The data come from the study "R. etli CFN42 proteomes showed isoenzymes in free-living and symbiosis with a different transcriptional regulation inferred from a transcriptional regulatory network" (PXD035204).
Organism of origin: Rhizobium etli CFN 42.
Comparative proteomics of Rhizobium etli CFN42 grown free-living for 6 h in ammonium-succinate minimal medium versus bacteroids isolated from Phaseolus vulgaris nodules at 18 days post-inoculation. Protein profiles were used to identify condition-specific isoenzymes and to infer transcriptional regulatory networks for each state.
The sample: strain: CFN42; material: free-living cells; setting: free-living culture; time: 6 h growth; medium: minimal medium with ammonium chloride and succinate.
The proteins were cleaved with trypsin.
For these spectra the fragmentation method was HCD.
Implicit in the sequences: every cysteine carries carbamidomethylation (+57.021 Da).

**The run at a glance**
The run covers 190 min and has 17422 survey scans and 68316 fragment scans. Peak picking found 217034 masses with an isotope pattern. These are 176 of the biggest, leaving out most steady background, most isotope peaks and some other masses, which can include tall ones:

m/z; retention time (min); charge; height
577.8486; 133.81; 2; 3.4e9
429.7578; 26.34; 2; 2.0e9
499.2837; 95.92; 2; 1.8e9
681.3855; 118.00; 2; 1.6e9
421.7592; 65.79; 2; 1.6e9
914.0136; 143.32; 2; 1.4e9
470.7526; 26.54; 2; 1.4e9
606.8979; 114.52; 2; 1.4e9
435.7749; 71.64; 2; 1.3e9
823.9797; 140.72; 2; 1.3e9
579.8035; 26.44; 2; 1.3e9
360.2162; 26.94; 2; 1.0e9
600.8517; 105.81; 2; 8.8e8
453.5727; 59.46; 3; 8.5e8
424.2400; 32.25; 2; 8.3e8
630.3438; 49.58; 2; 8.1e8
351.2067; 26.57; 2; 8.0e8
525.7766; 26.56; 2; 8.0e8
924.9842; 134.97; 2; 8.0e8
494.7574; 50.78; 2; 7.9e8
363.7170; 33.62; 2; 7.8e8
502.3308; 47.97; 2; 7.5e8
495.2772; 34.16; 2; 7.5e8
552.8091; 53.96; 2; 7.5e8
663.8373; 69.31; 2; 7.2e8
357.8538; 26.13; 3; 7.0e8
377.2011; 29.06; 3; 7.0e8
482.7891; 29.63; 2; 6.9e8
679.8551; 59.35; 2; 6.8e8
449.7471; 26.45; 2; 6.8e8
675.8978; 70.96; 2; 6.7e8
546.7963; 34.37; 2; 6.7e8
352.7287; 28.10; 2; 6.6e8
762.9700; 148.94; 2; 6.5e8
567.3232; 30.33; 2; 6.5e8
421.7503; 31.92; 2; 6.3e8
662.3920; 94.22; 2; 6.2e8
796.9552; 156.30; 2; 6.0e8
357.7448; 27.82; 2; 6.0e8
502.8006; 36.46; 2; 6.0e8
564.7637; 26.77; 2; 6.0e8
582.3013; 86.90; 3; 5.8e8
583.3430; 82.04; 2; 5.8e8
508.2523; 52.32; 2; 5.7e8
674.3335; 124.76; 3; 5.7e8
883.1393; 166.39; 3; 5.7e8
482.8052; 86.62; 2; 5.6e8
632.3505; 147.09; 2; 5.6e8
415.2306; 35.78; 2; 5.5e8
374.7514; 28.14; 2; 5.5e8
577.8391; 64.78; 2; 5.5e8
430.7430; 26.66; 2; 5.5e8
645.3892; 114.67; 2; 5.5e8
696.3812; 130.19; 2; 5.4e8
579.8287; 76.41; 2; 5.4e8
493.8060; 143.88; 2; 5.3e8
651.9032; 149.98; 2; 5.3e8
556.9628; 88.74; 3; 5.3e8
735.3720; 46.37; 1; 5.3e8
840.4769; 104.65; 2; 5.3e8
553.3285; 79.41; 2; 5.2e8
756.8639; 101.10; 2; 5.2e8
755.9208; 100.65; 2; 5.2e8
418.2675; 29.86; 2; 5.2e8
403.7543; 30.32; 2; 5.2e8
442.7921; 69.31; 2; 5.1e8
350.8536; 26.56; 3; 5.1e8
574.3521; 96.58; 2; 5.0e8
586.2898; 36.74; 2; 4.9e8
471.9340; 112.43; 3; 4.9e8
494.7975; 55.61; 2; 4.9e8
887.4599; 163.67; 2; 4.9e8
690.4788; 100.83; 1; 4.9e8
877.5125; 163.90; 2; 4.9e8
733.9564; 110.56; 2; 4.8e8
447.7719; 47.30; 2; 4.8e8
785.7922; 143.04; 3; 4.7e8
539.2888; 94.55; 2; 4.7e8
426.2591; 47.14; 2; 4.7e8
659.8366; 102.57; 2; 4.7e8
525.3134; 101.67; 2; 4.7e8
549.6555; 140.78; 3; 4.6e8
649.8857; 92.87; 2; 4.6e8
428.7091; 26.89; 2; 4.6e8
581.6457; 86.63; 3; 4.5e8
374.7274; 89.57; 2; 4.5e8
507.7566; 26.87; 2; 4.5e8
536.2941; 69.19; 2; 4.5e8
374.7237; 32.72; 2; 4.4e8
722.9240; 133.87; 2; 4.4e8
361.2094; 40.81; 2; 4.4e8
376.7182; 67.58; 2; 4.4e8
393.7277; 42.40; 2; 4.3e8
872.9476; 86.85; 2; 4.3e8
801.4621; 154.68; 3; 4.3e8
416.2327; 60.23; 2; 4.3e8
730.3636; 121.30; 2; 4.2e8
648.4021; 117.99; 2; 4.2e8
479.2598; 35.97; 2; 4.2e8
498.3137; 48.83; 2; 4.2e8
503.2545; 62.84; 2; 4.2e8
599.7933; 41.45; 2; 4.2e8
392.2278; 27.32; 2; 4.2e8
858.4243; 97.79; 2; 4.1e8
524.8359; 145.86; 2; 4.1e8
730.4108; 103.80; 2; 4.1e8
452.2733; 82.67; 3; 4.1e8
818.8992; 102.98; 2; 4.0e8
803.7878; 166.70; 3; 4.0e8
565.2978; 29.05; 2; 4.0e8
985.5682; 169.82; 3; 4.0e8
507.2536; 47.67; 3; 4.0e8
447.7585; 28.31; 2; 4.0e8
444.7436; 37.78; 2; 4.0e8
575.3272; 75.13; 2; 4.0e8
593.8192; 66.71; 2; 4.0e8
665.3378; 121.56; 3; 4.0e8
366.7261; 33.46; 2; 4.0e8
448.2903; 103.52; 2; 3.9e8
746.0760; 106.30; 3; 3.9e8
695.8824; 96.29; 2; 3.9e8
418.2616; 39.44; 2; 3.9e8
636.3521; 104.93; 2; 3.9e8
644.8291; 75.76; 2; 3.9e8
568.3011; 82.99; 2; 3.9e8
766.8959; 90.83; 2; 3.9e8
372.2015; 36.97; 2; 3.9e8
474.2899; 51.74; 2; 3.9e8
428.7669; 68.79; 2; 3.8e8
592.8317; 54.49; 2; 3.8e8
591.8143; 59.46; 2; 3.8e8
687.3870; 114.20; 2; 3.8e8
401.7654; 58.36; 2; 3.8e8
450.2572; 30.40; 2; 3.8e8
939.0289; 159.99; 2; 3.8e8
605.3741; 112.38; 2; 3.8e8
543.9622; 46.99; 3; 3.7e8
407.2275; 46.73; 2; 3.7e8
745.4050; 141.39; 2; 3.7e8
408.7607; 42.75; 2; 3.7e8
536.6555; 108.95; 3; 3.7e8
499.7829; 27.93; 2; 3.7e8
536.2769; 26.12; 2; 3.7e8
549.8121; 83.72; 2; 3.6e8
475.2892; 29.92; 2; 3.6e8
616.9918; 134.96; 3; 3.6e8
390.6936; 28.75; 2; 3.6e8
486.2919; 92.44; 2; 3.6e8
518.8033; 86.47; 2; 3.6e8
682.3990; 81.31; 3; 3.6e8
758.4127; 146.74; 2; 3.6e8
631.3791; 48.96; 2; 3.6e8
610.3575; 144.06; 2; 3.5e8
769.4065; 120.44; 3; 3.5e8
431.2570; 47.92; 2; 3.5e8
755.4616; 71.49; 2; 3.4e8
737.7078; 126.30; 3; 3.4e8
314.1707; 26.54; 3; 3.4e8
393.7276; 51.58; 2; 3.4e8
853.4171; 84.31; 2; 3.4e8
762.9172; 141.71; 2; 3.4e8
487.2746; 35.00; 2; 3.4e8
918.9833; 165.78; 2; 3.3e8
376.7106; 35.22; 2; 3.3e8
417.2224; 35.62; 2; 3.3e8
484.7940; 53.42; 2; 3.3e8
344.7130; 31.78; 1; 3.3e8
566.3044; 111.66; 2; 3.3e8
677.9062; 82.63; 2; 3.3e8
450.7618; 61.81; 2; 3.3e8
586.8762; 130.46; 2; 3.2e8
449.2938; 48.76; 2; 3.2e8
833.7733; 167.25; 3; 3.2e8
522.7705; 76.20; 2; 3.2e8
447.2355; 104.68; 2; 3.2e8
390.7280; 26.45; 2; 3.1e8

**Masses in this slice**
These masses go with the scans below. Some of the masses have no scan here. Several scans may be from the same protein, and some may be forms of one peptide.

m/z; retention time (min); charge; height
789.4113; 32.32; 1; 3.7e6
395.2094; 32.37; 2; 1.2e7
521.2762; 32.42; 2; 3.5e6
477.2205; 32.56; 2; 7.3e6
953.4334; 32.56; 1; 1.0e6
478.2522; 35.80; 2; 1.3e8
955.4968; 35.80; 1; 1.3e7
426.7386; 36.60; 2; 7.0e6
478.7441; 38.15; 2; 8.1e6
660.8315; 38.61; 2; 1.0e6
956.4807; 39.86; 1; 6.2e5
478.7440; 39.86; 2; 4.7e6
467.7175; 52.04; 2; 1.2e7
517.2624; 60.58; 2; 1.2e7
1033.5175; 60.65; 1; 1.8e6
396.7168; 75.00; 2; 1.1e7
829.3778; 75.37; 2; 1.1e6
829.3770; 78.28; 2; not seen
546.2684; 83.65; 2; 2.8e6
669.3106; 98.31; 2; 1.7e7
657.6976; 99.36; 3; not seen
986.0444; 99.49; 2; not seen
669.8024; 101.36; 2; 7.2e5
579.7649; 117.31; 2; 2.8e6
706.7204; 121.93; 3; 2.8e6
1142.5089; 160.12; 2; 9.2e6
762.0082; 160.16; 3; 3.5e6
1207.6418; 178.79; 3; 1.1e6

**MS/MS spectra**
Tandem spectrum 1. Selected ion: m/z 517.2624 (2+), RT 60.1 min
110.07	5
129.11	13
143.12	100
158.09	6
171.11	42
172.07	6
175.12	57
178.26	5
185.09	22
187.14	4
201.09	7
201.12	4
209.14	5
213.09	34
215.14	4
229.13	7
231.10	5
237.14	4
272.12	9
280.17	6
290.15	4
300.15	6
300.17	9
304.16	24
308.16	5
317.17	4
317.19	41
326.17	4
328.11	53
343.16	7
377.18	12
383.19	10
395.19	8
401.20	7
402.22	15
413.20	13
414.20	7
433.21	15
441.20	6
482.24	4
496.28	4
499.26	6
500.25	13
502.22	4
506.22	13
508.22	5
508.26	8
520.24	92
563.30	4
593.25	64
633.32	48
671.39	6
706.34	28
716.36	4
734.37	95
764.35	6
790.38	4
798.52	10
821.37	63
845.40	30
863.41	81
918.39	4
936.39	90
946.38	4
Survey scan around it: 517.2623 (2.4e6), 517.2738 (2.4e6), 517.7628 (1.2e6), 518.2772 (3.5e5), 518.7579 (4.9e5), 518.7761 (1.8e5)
Interpretation: GLETLSEER, 99%
From: Ribonucleoside-diphosphate reductase subunit beta (nrdF, Q2K3W6)
Ions assigned: 143.12: a2 | 158.09: y1-NH3 | 171.11: b2 | 175.12: y1 | 187.14: int TL-CO | 201.12: int LS | 213.09: int ET-H2O | 215.14: int TL | 231.10: int ET | 300.15: b3 | 304.16: y2 | 308.16: y5-H2O^2 | 317.17: y5^2 | 383.19: b4-H2O | 401.20: b4 | 433.21: y3 | 496.28: b5-H2O | 502.22: y4-H2O | 508.26: precursor-H2O^2 | 520.24: y4 | 633.32: y5 | 716.36: y6-H2O | 734.37: y6 | 845.40: y7-H2O | 863.41: y7

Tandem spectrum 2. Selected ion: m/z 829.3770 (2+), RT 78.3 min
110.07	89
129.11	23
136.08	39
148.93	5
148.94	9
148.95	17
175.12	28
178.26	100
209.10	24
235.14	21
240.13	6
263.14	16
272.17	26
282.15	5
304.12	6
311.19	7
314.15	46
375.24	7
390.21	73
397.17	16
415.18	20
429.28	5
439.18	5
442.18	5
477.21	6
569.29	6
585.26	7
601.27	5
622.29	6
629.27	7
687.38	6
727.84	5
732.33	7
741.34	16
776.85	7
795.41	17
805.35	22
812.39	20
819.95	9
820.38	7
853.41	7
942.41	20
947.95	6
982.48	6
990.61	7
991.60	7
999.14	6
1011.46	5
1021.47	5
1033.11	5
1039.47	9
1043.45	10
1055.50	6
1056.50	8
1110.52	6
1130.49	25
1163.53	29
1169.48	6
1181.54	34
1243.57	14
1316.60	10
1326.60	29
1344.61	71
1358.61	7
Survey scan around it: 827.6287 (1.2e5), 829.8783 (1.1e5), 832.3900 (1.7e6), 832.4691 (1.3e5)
Interpretation: EGLDLSTHGEAAYHAS, 99%
From: Ammonium transporter (amtB, Q2K368)
Ions assigned: 110.07: imm(H) | 136.08: imm(Y) | 209.10: int HA | 282.15: b3-H2O | 314.15: y3 | 397.17: b4-H2O | 415.18: b4 | 477.21: y4 | 601.27: y6-H2O | 622.29: y12^2 | 732.33: b14-H2O^2 | 741.34: b14^2 | 776.85: b15^2 | 805.35: y8 | 820.38: precursor-H2O^2 | 853.41: b8 | 942.41: y9 | 1021.47: b10-H2O | 1039.47: b10 | 1043.45: y10 | 1110.52: b11 | 1130.49: y11 | 1163.53: b12-H2O | 1181.54: b12 | 1243.57: y12 | 1326.60: b13-H2O | 1344.61: b13 | 1358.61: y13

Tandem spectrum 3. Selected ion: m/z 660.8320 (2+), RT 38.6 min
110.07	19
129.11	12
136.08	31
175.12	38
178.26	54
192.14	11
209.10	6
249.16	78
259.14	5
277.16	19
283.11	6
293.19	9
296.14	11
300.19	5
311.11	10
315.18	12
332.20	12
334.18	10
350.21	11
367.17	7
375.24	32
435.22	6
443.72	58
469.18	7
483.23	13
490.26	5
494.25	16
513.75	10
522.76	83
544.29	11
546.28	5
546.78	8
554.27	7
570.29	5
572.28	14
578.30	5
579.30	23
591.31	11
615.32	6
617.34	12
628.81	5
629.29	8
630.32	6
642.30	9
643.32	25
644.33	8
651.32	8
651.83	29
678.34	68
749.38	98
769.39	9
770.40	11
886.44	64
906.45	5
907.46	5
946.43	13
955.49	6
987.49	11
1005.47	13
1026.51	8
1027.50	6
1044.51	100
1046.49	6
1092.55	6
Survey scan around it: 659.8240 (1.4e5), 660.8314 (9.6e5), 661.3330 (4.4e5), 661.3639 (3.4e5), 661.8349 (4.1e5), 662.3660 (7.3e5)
Interpretation: YIGTHASTDVTR, 99%
From: Putative ribose/galactose/methyl galactoside import ATP-binding protein 2 (RHE_CH03989, Q2K353)
Ions assigned: 110.07: imm(H) | 136.08: imm(Y) | 175.12: y1 | 209.10: int HA | 249.16: a2 | 277.16: b2 | 296.14: int GTH | 334.18: b3 | 367.17: int GTHA | 375.24: y3 | 435.22: b4 | 443.72: y8^2 | 490.26: y4 | 494.25: y9^2 | 513.75: y10-H2O^2 | 522.76: y10^2 | 544.29: a5 | 554.27: b5-H2O | 570.29: y11-H2O^2 | 572.28: b5 | 579.30: y11^2 | 591.31: y5 | 615.32: a6 | 643.32: b6 | 651.83: precursor-H2O^2 | 678.34: y6 | 749.38: y7 | 886.44: y8 | 946.43: b9 | 987.49: y9 | 1026.51: y10-H2O | 1027.50: b10-H2O | 1044.51: y10

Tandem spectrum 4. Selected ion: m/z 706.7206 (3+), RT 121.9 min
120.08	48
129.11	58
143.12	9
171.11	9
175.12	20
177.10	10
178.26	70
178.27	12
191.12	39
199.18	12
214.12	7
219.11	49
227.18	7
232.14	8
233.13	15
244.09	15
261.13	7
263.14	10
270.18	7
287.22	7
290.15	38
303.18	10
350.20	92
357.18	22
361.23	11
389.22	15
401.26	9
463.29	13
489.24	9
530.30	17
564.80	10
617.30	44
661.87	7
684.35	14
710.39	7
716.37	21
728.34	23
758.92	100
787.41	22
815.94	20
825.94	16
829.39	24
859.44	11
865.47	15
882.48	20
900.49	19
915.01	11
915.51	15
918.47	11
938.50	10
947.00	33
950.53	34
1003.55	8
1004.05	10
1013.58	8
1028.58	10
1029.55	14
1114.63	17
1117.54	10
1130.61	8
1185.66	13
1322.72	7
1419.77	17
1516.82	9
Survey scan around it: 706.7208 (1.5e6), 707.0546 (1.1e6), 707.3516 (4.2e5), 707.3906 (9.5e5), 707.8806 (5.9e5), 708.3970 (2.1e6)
Interpretation: FAAVVNPPHATILAVGAGEQR, 99%
From: Acetyltransferase component of pyruvate dehydrogenase complex (pdhB, Q2K8W5)
Ions assigned: 120.08: imm(F) | 143.12: int AV-CO | 171.11: int AV | 175.12: y1 | 191.12: a2 | 199.18: int IL-CO | 214.12: int VN | 219.11: b2 | 227.18: int IL | 270.18: int AVV | 290.15: b3 | 303.18: y2 | 361.23: a4 | 389.22: b4 | 489.24: y4 | 617.30: y6 | 661.87: y13^2 | 710.39: y14^2 | 716.37: y7 | 758.92: y15^2 | 787.41: y8 | 815.94: y16^2 | 865.47: y17^2 | 882.48: y9-H2O | 900.49: y9 | 915.01: y18^2 | 915.51: y18^2 M+1 | 950.53: y19^2 | 1013.58: y10 | 1114.63: y11 | 1185.66: y12 | 1322.72: y13 | 1419.77: y14 | 1516.82: y15

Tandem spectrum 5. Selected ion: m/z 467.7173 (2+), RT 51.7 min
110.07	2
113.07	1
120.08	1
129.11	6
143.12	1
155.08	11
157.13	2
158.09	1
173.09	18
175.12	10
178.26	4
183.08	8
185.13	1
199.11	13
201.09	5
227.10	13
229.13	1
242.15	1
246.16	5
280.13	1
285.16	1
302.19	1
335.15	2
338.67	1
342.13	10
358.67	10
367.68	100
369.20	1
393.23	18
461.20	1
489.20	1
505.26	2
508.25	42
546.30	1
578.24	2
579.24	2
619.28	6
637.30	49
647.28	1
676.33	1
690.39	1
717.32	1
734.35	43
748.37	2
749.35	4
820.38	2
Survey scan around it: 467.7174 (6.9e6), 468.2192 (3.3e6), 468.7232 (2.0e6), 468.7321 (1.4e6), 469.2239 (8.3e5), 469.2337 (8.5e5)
Interpretation: EAPEDFAR, 99%
From: Hypothetical conserved protein (RHE_CH03510, Q2K4H0)
Ions assigned: 120.08: imm(F) | 158.09: y1-NH3 | 173.09: a2 | 175.12: y1 | 183.08: b2-H2O | 199.11: int PE-CO | 201.09: b2 | 227.10: int PE | 229.13: y2-NH3 | 246.16: y2 | 280.13: b3-H2O | 342.13: int PED | 358.67: y6-H2O^2 | 367.68: y6^2 | 393.23: y3 | 489.20: int PEDF | 508.25: y4 | 619.28: y5-H2O | 637.30: y5 | 717.32: y6-NH3 | 734.35: y6

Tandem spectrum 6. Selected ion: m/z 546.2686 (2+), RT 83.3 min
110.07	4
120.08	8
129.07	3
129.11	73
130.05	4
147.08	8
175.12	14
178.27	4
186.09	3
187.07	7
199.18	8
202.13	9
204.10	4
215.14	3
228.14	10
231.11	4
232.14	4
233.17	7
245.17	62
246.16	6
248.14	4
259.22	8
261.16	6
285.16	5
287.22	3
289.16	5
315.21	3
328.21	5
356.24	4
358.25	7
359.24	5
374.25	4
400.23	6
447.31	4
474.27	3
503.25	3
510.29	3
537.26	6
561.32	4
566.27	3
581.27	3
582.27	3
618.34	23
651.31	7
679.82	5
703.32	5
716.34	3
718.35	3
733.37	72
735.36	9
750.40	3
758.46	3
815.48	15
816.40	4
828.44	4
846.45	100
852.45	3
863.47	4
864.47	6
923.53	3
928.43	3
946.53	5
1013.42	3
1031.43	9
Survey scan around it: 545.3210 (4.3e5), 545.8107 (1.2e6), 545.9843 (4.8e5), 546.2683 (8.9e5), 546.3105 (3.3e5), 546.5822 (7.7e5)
Interpretation: QFIGHFGTGQ, 90%
From: Octopine ABC transporter, ATP-binding protein (occPe, Q2K073)
Ions assigned: 110.07: imm(H) | 120.08: imm(F) | 129.07: y1-H2O | 130.05: y1-NH3 | 147.08: y1 | 186.09: y2-H2O | 187.07: y2-NH3 | 204.10: y2 | 248.14: a2 | 537.26: precursor-H2O^2 | 566.27: b5-NH3 | 703.32: y7 | 816.40: y8 | 928.43: b9-NH3

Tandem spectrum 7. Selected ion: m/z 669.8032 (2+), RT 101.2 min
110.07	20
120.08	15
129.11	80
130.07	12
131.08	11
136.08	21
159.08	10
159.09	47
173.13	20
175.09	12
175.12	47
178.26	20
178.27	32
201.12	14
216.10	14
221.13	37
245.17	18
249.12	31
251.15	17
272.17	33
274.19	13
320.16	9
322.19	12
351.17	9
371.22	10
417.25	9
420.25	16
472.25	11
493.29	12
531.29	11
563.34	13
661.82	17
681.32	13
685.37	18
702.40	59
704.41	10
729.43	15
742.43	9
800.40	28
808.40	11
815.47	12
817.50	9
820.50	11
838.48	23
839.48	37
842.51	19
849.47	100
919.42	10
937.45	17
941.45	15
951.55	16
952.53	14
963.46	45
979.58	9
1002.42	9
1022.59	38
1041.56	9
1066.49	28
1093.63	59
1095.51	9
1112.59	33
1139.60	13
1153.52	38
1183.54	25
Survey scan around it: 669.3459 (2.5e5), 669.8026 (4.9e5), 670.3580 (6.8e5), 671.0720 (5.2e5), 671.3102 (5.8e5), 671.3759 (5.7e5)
Interpretation: unassigned

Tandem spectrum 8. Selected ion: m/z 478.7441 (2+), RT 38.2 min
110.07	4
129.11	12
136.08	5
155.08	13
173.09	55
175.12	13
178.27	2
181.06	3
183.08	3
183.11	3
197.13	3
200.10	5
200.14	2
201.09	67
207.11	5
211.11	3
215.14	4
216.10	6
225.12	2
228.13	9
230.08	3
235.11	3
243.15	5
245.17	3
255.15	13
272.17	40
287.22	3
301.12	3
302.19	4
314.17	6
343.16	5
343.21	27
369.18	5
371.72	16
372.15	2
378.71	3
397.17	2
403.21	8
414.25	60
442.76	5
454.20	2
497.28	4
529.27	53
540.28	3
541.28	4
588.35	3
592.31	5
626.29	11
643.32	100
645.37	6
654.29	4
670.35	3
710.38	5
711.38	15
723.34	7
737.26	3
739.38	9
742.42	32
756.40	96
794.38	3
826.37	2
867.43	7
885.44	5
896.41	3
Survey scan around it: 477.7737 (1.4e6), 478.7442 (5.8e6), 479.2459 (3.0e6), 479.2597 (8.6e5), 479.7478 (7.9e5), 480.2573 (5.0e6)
Interpretation: AQ[Deamidated]LNDAAPR, 99%
From: Acetyltransferase component of pyruvate dehydrogenase complex (pdhB, Q2K8W5)
Ions assigned: 173.09: a2 | 175.12: y1 | 183.08: b2-H2O | 200.14: int LN-CO | 201.09: b2 | 228.13: int LN | 230.08: int ND | 255.15: y2-NH3 | 272.17: y2 | 301.12: int NDA | 314.17: b3 | 343.16: int LND | 343.21: y3 | 372.15: int NDAA | 378.71: y7^2 | 414.25: y4 | 529.27: y5 | 626.29: y6-NH3 | 643.32: y6 | 739.38: y7-NH3 | 756.40: y7 | 867.43: y8-H2O | 885.44: y8

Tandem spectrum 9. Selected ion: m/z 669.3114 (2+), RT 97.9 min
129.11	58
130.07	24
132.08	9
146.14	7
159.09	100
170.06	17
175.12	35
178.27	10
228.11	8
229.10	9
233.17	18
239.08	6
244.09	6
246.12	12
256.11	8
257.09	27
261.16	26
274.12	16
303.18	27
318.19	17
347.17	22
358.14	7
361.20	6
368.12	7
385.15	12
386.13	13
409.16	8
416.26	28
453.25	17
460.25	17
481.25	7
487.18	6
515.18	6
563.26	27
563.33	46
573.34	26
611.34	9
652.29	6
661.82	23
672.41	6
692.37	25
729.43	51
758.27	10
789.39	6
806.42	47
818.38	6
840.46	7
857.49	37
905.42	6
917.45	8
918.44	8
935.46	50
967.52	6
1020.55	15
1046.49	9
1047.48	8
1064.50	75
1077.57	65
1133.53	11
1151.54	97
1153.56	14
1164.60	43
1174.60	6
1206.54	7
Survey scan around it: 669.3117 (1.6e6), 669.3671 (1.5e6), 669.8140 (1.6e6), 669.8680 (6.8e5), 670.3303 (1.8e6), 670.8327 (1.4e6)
Interpretation: WSEENEFLQR, 99%
From: Ribonucleoside-diphosphate reductase subunit beta (nrdF, Q2K3W6)
Ions assigned: 159.09: imm(W) | 175.12: y1 | 244.09: int EN | 246.12: a2 | 256.11: b2-H2O | 274.12: b2 | 303.18: y2 | 385.15: b3-H2O | 416.26: y3 | 563.33: y4 | 692.37: y5 | 758.27: b6-NH3 | 789.39: y6-NH3 | 806.42: y6 | 917.45: y7-H2O | 918.44: y7-NH3 | 935.46: y7 | 1046.49: y8-H2O | 1047.48: y8-NH3 | 1064.50: y8 | 1133.53: y9-H2O | 1151.54: y9

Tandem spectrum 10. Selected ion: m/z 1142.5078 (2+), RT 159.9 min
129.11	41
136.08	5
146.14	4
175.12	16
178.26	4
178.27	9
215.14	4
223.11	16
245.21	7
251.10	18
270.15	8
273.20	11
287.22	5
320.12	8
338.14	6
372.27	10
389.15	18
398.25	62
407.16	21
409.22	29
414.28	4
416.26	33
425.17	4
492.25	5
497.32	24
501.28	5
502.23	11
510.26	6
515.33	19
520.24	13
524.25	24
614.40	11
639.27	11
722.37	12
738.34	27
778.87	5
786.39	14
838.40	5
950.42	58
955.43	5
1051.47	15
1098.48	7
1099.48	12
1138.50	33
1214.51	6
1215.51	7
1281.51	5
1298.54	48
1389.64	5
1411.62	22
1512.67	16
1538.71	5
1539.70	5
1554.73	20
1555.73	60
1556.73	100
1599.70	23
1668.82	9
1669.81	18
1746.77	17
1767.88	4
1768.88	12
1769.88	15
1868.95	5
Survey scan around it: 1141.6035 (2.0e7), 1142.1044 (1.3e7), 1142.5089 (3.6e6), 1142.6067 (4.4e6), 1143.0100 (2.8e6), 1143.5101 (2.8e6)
Interpretation: SYSSIFSTLCSTPDVDDAYR, 99%
From: Ribonucleoside-diphosphate reductase subunit beta (nrdF, Q2K3W6)
Ions assigned: 136.08: imm(Y) | 175.12: y1 | 215.14: int TL | 223.11: a2 | 251.10: b2 | 320.12: b3-H2O | 338.14: b3 | 407.16: b4-H2O | 409.22: y3 | 425.17: b4 | 520.24: b5-H2O | 524.25: y4 | 639.27: y5 | 738.34: y6 | 950.42: y8 | 1051.47: y9 | 1138.50: y10 | 1281.51: y11-NH3 | 1298.54: y11 | 1411.62: y12 | 1512.67: y13 | 1599.70: y14 | 1746.77: y15

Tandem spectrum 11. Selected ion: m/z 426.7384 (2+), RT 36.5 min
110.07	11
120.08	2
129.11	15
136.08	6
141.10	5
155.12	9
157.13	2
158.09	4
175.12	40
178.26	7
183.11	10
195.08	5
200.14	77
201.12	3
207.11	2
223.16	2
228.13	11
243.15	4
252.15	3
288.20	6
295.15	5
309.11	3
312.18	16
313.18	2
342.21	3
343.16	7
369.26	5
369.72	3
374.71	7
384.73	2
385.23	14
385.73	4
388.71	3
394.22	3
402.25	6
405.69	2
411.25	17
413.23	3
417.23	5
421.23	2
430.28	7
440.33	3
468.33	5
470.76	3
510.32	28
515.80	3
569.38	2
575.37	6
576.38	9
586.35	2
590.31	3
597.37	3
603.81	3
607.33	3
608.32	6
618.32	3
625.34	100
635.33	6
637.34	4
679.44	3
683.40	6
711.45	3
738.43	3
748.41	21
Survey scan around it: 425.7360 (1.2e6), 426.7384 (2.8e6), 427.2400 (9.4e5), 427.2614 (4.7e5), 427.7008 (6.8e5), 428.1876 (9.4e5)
Interpretation: NIDVVHR, 99%
From: dTDP-glucose 4,6-dehydratase (rffB, Q2KA19)
Ions assigned: 110.07: imm(H) | 158.09: y1-NH3 | 175.12: y1 | 200.14: a2 | 228.13: b2 | 295.15: y2-NH3 | 312.18: y2 | 313.18: y5^2 | 343.16: b3 | 369.72: y6^2 | 394.22: y3-NH3 | 411.25: y3 | 510.32: y4 | 607.33: y5-H2O | 608.32: y5-NH3 | 625.34: y5 | 738.43: y6

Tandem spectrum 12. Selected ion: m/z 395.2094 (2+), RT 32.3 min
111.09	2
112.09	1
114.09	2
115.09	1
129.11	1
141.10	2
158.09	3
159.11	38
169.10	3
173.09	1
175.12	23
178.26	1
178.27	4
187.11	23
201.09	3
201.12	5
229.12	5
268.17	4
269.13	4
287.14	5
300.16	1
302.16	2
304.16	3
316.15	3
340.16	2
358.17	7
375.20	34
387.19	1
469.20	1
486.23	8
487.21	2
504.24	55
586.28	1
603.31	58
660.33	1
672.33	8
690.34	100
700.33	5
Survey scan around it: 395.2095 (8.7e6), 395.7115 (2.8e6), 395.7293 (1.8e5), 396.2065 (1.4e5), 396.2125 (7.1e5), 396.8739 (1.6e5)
Interpretation: VSVEAER, 98%
From: Ammonium transporter (amtB, Q2K368)
Ions assigned: 112.09: imm(R-NH3) | 158.09: y1-NH3 | 159.11: a2 | 169.10: b2-H2O | 173.09: int EA-CO | 175.12: y1 | 187.11: b2 | 201.09: int EA | 201.12: int VE-CO | 229.12: int VE | 268.17: b3-H2O | 287.14: y2-NH3 | 300.16: int VEA | 302.16: y5^2 | 304.16: y2 | 316.15: int SVE | 358.17: y3-NH3 | 375.20: y3 | 387.19: int SVEA | 486.23: y4-H2O | 487.21: y4-NH3 | 504.24: y4 | 586.28: y5-NH3 | 603.31: y5 | 672.33: y6-H2O | 690.34: y6

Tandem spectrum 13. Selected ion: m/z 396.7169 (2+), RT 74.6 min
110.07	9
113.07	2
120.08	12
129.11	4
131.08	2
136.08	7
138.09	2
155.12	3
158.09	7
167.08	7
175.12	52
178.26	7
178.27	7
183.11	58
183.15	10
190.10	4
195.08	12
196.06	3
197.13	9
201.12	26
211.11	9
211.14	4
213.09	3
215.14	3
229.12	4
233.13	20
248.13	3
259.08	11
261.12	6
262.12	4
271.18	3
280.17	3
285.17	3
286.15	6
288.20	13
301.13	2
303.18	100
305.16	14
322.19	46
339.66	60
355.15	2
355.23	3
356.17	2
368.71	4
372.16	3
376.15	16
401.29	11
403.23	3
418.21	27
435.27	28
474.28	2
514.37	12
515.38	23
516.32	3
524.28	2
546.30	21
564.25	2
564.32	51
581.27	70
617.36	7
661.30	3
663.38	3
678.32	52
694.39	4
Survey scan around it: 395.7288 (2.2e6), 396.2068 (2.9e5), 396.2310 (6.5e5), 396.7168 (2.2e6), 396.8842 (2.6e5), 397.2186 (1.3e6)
Interpretation: no reliable match

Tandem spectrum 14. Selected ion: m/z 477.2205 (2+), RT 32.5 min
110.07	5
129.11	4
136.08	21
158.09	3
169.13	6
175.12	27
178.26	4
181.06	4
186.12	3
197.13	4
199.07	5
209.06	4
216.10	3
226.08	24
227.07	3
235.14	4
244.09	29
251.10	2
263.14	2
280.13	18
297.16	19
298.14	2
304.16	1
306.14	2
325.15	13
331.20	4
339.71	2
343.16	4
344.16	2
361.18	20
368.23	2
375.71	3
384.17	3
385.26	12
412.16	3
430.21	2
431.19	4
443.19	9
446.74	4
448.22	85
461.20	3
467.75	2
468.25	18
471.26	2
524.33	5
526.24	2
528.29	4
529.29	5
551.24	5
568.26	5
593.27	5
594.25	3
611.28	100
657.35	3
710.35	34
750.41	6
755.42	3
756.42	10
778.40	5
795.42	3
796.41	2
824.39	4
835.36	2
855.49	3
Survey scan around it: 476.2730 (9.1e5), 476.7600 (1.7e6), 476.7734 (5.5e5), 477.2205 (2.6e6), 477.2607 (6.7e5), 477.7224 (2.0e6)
Interpretation: ENVYSGER, 99%
From: dTDP-glucose 4,6-dehydratase (rffB, Q2KA19)
Ions assigned: 136.08: imm(Y) | 158.09: y1-NH3 | 175.12: y1 | 216.10: a2 | 226.08: b2-H2O | 227.07: b2-NH3 | 235.14: int VY-CO | 244.09: b2 | 251.10: int YS | 263.14: int VY | 304.16: y2 | 306.14: y5^2 | 325.15: b3-H2O | 343.16: b3 | 344.16: y3-NH3 | 361.18: y3 | 430.21: y4-H2O | 431.19: y4-NH3 | 448.22: y4 | 593.27: y5-H2O | 594.25: y5-NH3 | 611.28: y5 | 710.35: y6 | 824.39: y7

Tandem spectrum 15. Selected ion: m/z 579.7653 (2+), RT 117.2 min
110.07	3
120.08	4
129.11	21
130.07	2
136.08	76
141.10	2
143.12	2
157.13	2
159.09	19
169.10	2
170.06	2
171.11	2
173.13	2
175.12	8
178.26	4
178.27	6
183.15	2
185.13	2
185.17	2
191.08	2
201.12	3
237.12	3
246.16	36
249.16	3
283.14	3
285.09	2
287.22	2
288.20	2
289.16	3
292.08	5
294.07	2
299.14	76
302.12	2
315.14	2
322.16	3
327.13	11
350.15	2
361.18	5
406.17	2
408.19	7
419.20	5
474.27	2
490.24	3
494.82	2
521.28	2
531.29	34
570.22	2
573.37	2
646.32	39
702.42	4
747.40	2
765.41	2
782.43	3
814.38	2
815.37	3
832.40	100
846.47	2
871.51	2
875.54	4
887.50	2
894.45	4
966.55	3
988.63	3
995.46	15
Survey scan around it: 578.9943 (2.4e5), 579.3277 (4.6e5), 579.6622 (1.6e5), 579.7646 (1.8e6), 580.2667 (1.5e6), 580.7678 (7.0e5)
Interpretation: YYWDGLDAR, 99%
From: dTDP-glucose 4,6-dehydratase (rffB, Q2KA19)
Ions assigned: 136.08: imm(Y) | 143.12: int GL-CO | 159.09: imm(W) | 171.11: int GL | 175.12: y1 | 246.16: y2 | 299.14: a2 | 302.12: int WD | 322.16: int YW-CO | 327.13: b2 | 350.15: int YW | 361.18: y3 | 408.19: y7-NH3^2 | 474.27: y4 | 531.29: y5 | 646.32: y6 | 814.38: y7-H2O | 815.37: y7-NH3 | 832.40: y7 | 995.46: y8

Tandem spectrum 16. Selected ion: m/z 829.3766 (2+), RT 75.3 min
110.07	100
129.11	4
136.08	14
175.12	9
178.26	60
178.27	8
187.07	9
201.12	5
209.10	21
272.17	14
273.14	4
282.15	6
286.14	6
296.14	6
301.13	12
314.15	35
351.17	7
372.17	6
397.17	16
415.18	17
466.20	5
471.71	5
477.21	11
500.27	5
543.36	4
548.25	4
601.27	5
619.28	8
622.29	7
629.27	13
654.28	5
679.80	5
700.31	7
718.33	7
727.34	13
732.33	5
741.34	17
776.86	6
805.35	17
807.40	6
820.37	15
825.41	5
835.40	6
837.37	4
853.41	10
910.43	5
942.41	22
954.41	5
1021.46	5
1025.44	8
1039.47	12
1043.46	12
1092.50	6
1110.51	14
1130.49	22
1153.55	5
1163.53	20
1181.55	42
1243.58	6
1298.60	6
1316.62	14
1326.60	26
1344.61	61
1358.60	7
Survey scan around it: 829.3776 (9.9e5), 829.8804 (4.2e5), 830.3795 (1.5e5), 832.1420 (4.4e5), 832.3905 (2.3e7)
Same precursor as scan 2, but 3 min earlier. Recurring here: scan 2's y4, y8, y9, y10, y11, y12, y12^2 and y13.
Interpretation: EGLDLSTHGEAAYHAS, 99%
From: Ammonium transporter (amtB, Q2K368)
Ions assigned: 110.07: imm(H) | 136.08: imm(Y) | 187.07: b2 | 201.12: int LS | 209.10: int HA | 273.14: int YH-CO | 282.15: b3-H2O | 286.14: int GLD | 296.14: y3-H2O | 301.13: int YH | 314.15: y3 | 372.17: int AYH | 397.17: b4-H2O | 415.18: b4 | 471.71: y9^2 | 477.21: y4 | 548.25: y5 | 601.27: y6-H2O | 619.28: y6 | 622.29: y12^2 | 679.80: y13^2 | 727.34: y14-H2O^2 | 732.33: b14-H2O^2 | 741.34: b14^2 | 776.86: b15^2 | 805.35: y8 | 820.37: precursor-H2O^2 | 825.41: a8 | 835.40: b8-H2O | 853.41: b8 | 910.43: b9 | 942.41: y9 | 1021.46: b10-H2O | 1025.44: y10-H2O | 1039.47: b10 | 1043.46: y10 | 1092.50: b11-H2O | 1110.51: b11 | 1130.49: y11 | 1153.55: a12 | 1163.53: b12-H2O | 1181.55: b12 | 1243.58: y12 | 1316.62: a13 | 1326.60: b13-H2O | 1344.61: b13 | 1358.60: y13

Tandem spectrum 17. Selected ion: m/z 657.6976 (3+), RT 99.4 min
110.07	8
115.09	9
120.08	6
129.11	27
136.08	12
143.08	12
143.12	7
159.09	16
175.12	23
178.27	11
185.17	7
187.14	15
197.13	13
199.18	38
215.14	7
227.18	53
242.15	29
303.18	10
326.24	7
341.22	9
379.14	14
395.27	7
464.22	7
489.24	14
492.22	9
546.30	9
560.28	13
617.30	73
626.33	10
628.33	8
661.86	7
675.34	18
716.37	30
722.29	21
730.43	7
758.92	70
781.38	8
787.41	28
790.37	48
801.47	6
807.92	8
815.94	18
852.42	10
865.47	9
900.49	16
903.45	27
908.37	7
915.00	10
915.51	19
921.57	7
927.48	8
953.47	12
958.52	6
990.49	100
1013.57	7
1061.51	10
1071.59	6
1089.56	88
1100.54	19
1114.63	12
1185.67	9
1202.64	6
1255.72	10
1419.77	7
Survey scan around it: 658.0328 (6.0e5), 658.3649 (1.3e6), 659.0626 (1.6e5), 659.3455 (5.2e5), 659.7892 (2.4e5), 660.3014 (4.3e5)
Compared with scan 4, this peptide measures about 147.07 Da lighter. Recurring here: scan 4's y11, y12, y13^2, y14, y15^2, y16^2, y17^2 and y18^2. Shifted by that mass: scan 4's b3 to 143.08 (b2 here), b4 to 242.15 (b3 here).
Interpretation: AAVVNPPHATILAVGAGEQR, 99%
From: Acetyltransferase component of pyruvate dehydrogenase complex (pdhB, Q2K8W5)
Ions assigned: 110.07: imm(H) | 115.09: a2 | 143.08: b2 | 175.12: y1 | 242.15: b3 | 303.18: y2 | 341.22: b4 | 489.24: y4 | 560.28: y5 | 617.30: y6 | 661.86: y13^2 | 716.37: y7 | 758.92: y15^2 | 787.41: y8 | 815.94: y16^2 | 865.47: y17^2 | 900.49: y9 | 915.00: y18^2 | 915.51: y18^2 M+1 | 958.52: b10 | 1013.57: y10 | 1071.59: b11 | 1114.63: y11 | 1185.67: y12 | 1255.72: b13 | 1419.77: y14

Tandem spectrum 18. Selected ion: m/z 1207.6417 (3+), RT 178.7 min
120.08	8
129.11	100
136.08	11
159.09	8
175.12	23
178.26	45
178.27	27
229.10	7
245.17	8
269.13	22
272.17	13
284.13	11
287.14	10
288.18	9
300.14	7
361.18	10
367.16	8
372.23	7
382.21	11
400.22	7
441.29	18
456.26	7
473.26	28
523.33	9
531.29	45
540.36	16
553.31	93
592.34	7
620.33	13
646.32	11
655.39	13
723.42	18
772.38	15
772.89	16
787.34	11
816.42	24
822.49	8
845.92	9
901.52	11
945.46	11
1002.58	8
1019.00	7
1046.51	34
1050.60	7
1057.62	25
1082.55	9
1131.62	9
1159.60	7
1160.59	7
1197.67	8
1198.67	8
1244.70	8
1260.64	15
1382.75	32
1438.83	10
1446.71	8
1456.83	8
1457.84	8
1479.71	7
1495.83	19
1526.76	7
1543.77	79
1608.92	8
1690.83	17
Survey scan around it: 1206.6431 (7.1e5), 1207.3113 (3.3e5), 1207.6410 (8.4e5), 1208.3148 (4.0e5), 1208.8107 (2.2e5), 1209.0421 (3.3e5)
Interpretation: unidentified

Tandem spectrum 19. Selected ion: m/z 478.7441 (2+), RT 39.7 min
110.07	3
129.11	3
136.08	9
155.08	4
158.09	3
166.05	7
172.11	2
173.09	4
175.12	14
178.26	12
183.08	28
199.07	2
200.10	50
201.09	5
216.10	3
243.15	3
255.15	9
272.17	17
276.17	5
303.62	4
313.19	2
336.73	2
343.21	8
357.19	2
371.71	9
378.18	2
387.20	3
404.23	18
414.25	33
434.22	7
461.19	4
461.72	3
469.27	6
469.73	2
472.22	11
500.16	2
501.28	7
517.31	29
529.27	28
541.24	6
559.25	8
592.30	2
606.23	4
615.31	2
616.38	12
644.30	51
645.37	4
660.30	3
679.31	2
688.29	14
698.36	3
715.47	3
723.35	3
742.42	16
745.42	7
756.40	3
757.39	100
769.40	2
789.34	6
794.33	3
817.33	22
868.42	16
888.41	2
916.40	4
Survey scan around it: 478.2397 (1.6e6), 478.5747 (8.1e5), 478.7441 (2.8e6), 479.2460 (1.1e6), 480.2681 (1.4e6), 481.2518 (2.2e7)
Same precursor as scan 8, but 2 min later. A modification may sit on another residue here, which would move the fragments between the two sites. Shared peaks include scan 8's y1, y2, y3, y4 and y5.
Interpretation: AQLN[Deamidated]DAAPR, 99%
From: Acetyltransferase component of pyruvate dehydrogenase complex (pdhB, Q2K8W5)
Ions assigned: 158.09: y1-NH3 | 172.11: a2 | 175.12: y1 | 183.08: b2-NH3 | 200.10: b2 | 255.15: y2-NH3 | 272.17: y2 | 313.19: b3 | 343.21: y3 | 414.25: y4 | 434.22: y8-H2O^2 | 529.27: y5 | 644.30: y6 | 757.39: y7 | 868.42: y8-NH3

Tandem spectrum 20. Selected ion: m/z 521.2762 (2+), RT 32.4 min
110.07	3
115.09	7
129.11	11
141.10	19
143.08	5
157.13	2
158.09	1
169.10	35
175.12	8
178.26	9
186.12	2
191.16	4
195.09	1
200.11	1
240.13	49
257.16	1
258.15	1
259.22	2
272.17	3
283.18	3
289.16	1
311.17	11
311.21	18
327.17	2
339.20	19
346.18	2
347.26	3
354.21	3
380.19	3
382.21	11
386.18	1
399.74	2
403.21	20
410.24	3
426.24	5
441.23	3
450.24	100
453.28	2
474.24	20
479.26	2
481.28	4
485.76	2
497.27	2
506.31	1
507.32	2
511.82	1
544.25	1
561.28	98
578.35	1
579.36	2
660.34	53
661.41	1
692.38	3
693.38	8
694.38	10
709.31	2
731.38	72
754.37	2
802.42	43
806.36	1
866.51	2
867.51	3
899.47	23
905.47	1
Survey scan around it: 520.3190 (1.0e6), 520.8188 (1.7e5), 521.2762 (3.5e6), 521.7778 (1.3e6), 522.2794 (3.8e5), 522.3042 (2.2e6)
Interpretation: AAPAAVSAGGNR, 99%
From: Acetyltransferase component of pyruvate dehydrogenase complex (pdhB, Q2K8W5)
Ions assigned: 115.09: a2 | 141.10: int AP-CO | 143.08: b2 | 158.09: y1-NH3 | 169.10: int AP | 175.12: y1 | 240.13: b3 | 258.15: int AVS | 283.18: a4 | 289.16: y2 | 311.17: b4 | 339.20: int PAAV | 346.18: y3 | 354.21: a5 | 382.21: b5 | 386.18: y4-NH3 | 403.21: y4 | 426.24: int PAAVS | 441.23: y10-H2O^2 | 450.24: y10^2 | 453.28: a6 | 474.24: y5 | 481.28: b6 | 485.76: y11^2 | 497.27: int PAAVSA | 544.25: y6-NH3 | 561.28: y6 | 660.34: y7 | 731.38: y8 | 802.42: y9 | 899.47: y10

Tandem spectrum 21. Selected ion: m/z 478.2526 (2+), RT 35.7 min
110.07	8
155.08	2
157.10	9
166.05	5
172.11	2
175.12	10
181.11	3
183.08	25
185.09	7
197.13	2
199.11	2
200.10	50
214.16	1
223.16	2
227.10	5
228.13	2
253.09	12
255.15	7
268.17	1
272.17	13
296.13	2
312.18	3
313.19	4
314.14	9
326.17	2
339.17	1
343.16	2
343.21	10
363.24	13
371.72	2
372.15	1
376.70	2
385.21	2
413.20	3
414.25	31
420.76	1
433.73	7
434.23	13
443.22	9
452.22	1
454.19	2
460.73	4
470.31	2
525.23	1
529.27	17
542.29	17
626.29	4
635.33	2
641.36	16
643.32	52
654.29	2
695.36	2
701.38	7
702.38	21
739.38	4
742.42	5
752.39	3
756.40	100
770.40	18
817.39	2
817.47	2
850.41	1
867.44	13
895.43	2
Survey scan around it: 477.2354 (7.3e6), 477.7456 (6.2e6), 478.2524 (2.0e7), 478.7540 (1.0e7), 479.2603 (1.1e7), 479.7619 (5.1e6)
Against scan 8, the neutral mass is about 0.98 Da lighter. Shared peaks include that scan's y1, y2, y3, y4, y5, y6 and y7. Shifted by that mass: scan 8's b2 to 200.10, b3 to 313.19.
Interpretation: AQLNDAAPR, 99%
From: Acetyltransferase component of pyruvate dehydrogenase complex (pdhB, Q2K8W5)
Ions assigned: 172.11: a2 | 175.12: y1 | 183.08: b2-NH3 | 200.10: b2 | 228.13: int LN | 255.15: y2-NH3 | 272.17: y2 | 313.19: b3 | 343.16: int LND | 343.21: y3 | 372.15: int NDAA | 414.25: y4 | 433.73: y8-H2O^2 | 525.23: b5-NH3 | 529.27: y5 | 626.29: y6-NH3 | 643.32: y6 | 739.38: y7-NH3 | 756.40: y7 | 867.44: y8-NH3

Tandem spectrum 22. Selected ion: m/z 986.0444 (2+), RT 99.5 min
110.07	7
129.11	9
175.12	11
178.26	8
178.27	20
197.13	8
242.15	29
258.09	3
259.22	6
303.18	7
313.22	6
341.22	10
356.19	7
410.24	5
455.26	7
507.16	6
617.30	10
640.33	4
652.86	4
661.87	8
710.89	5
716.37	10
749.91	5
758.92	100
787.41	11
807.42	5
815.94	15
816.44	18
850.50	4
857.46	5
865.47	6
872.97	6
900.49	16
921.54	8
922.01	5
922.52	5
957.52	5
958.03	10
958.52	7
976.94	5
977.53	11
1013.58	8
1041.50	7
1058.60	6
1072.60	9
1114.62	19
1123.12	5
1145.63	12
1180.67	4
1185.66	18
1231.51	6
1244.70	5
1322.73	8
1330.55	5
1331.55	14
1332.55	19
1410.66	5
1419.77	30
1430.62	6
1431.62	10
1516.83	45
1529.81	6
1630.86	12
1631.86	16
The same neutral mass as scan 17, at another charge and at about the same time. The peaks in common include that scan's y10, y11, y12, y13^2, y14, y15^2, y16^2 and y17^2.
Interpretation: AAVVNPPHATILAVGAGEQR, 99%
From: Acetyltransferase component of pyruvate dehydrogenase complex (pdhB, Q2K8W5)
Ions assigned: 110.07: imm(H) | 175.12: y1 | 242.15: b3 | 303.18: y2 | 313.22: a4 | 341.22: b4 | 410.24: int VVNP | 455.26: b5 | 617.30: y6 | 652.86: y13-H2O^2 | 661.87: y13^2 | 716.37: y7 | 749.91: y15-H2O^2 | 758.92: y15^2 | 787.41: y8 | 807.42: y16-NH3^2 | 815.94: y16^2 | 816.44: y16^2 M+1 | 857.46: b9 | 865.47: y17^2 | 900.49: y9 | 958.52: b10 | 977.53: precursor-NH3^2 | 1013.58: y10 | 1114.62: y11 | 1185.66: y12 | 1322.73: y13 | 1419.77: y14 | 1516.83: y15 | 1630.86: y16 | 1631.86: y16 M+1

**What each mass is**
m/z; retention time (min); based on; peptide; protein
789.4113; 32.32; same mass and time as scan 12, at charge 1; VSVEAER; amtB
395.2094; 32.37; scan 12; VSVEAER; amtB
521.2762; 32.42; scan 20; AAPAAVSAGGNR; pdhB
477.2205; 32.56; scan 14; ENVYSGER; rffB
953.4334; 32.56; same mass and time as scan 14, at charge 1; ENVYSGER; rffB
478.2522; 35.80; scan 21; AQLNDAAPR; pdhB
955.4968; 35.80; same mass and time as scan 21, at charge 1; AQLNDAAPR; pdhB
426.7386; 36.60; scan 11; NIDVVHR; rffB
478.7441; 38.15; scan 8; AQ[Deamidated]LNDAAPR; pdhB
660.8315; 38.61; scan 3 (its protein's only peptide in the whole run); YIGTHASTDVTR; RHE_CH03989 (rests on one peptide)
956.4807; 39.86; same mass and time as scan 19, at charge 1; AQLN[Deamidated]DAAPR; pdhB
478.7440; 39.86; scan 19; AQLN[Deamidated]DAAPR; pdhB
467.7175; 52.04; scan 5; EAPEDFAR; Hypothetical conserved protein (Q2K4H0)
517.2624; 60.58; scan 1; GLETLSEER; nrdF
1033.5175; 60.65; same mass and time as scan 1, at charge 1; GLETLSEER; nrdF
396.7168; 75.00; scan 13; no label; -
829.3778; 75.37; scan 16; EGLDLSTHGEAAYHAS; amtB
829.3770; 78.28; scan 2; EGLDLSTHGEAAYHAS; amtB
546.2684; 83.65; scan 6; QFIGHFGTGQ; occPe
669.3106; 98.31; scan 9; WSEENEFLQR; nrdF
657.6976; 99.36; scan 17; AAVVNPPHATILAVGAGEQR; pdhB
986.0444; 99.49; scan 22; AAVVNPPHATILAVGAGEQR; pdhB
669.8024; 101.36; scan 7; no label; -
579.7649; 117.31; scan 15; YYWDGLDAR; rffB
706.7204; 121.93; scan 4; FAAVVNPPHATILAVGAGEQR; pdhB
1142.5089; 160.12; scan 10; SYSSIFSTLCSTPDVDDAYR; nrdF
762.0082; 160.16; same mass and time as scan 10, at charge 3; SYSSIFSTLCSTPDVDDAYR; nrdF
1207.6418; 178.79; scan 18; no label; -

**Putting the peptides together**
- Scans 1, 9 and 10: 3 peptides of Ribonucleoside-diphosphate reductase subunit beta (nrdF, Q2K3W6). These scans cover residues 109-138 and 211-219 of its 324 residues.
- Scans 2, 12 and 16: 2 peptides of Ammonium transporter (amtB, Q2K368). These scans cover residues 453-475 of its 475 residues.
- Scans 4, 8, 17, 19, 20, 21 and 22: 4 peptides of Acetyltransferase component of pyruvate dehydrogenase complex (pdhB, Q2K8W5). These scans cover residues 126-137, 262-270 and 381-401 of its 450 residues.
- Scans 11, 14 and 15: 3 peptides of dTDP-glucose 4,6-dehydratase (rffB, Q2KA19). These scans cover residues 113-121, 257-263 and 337-344 of its 351 residues.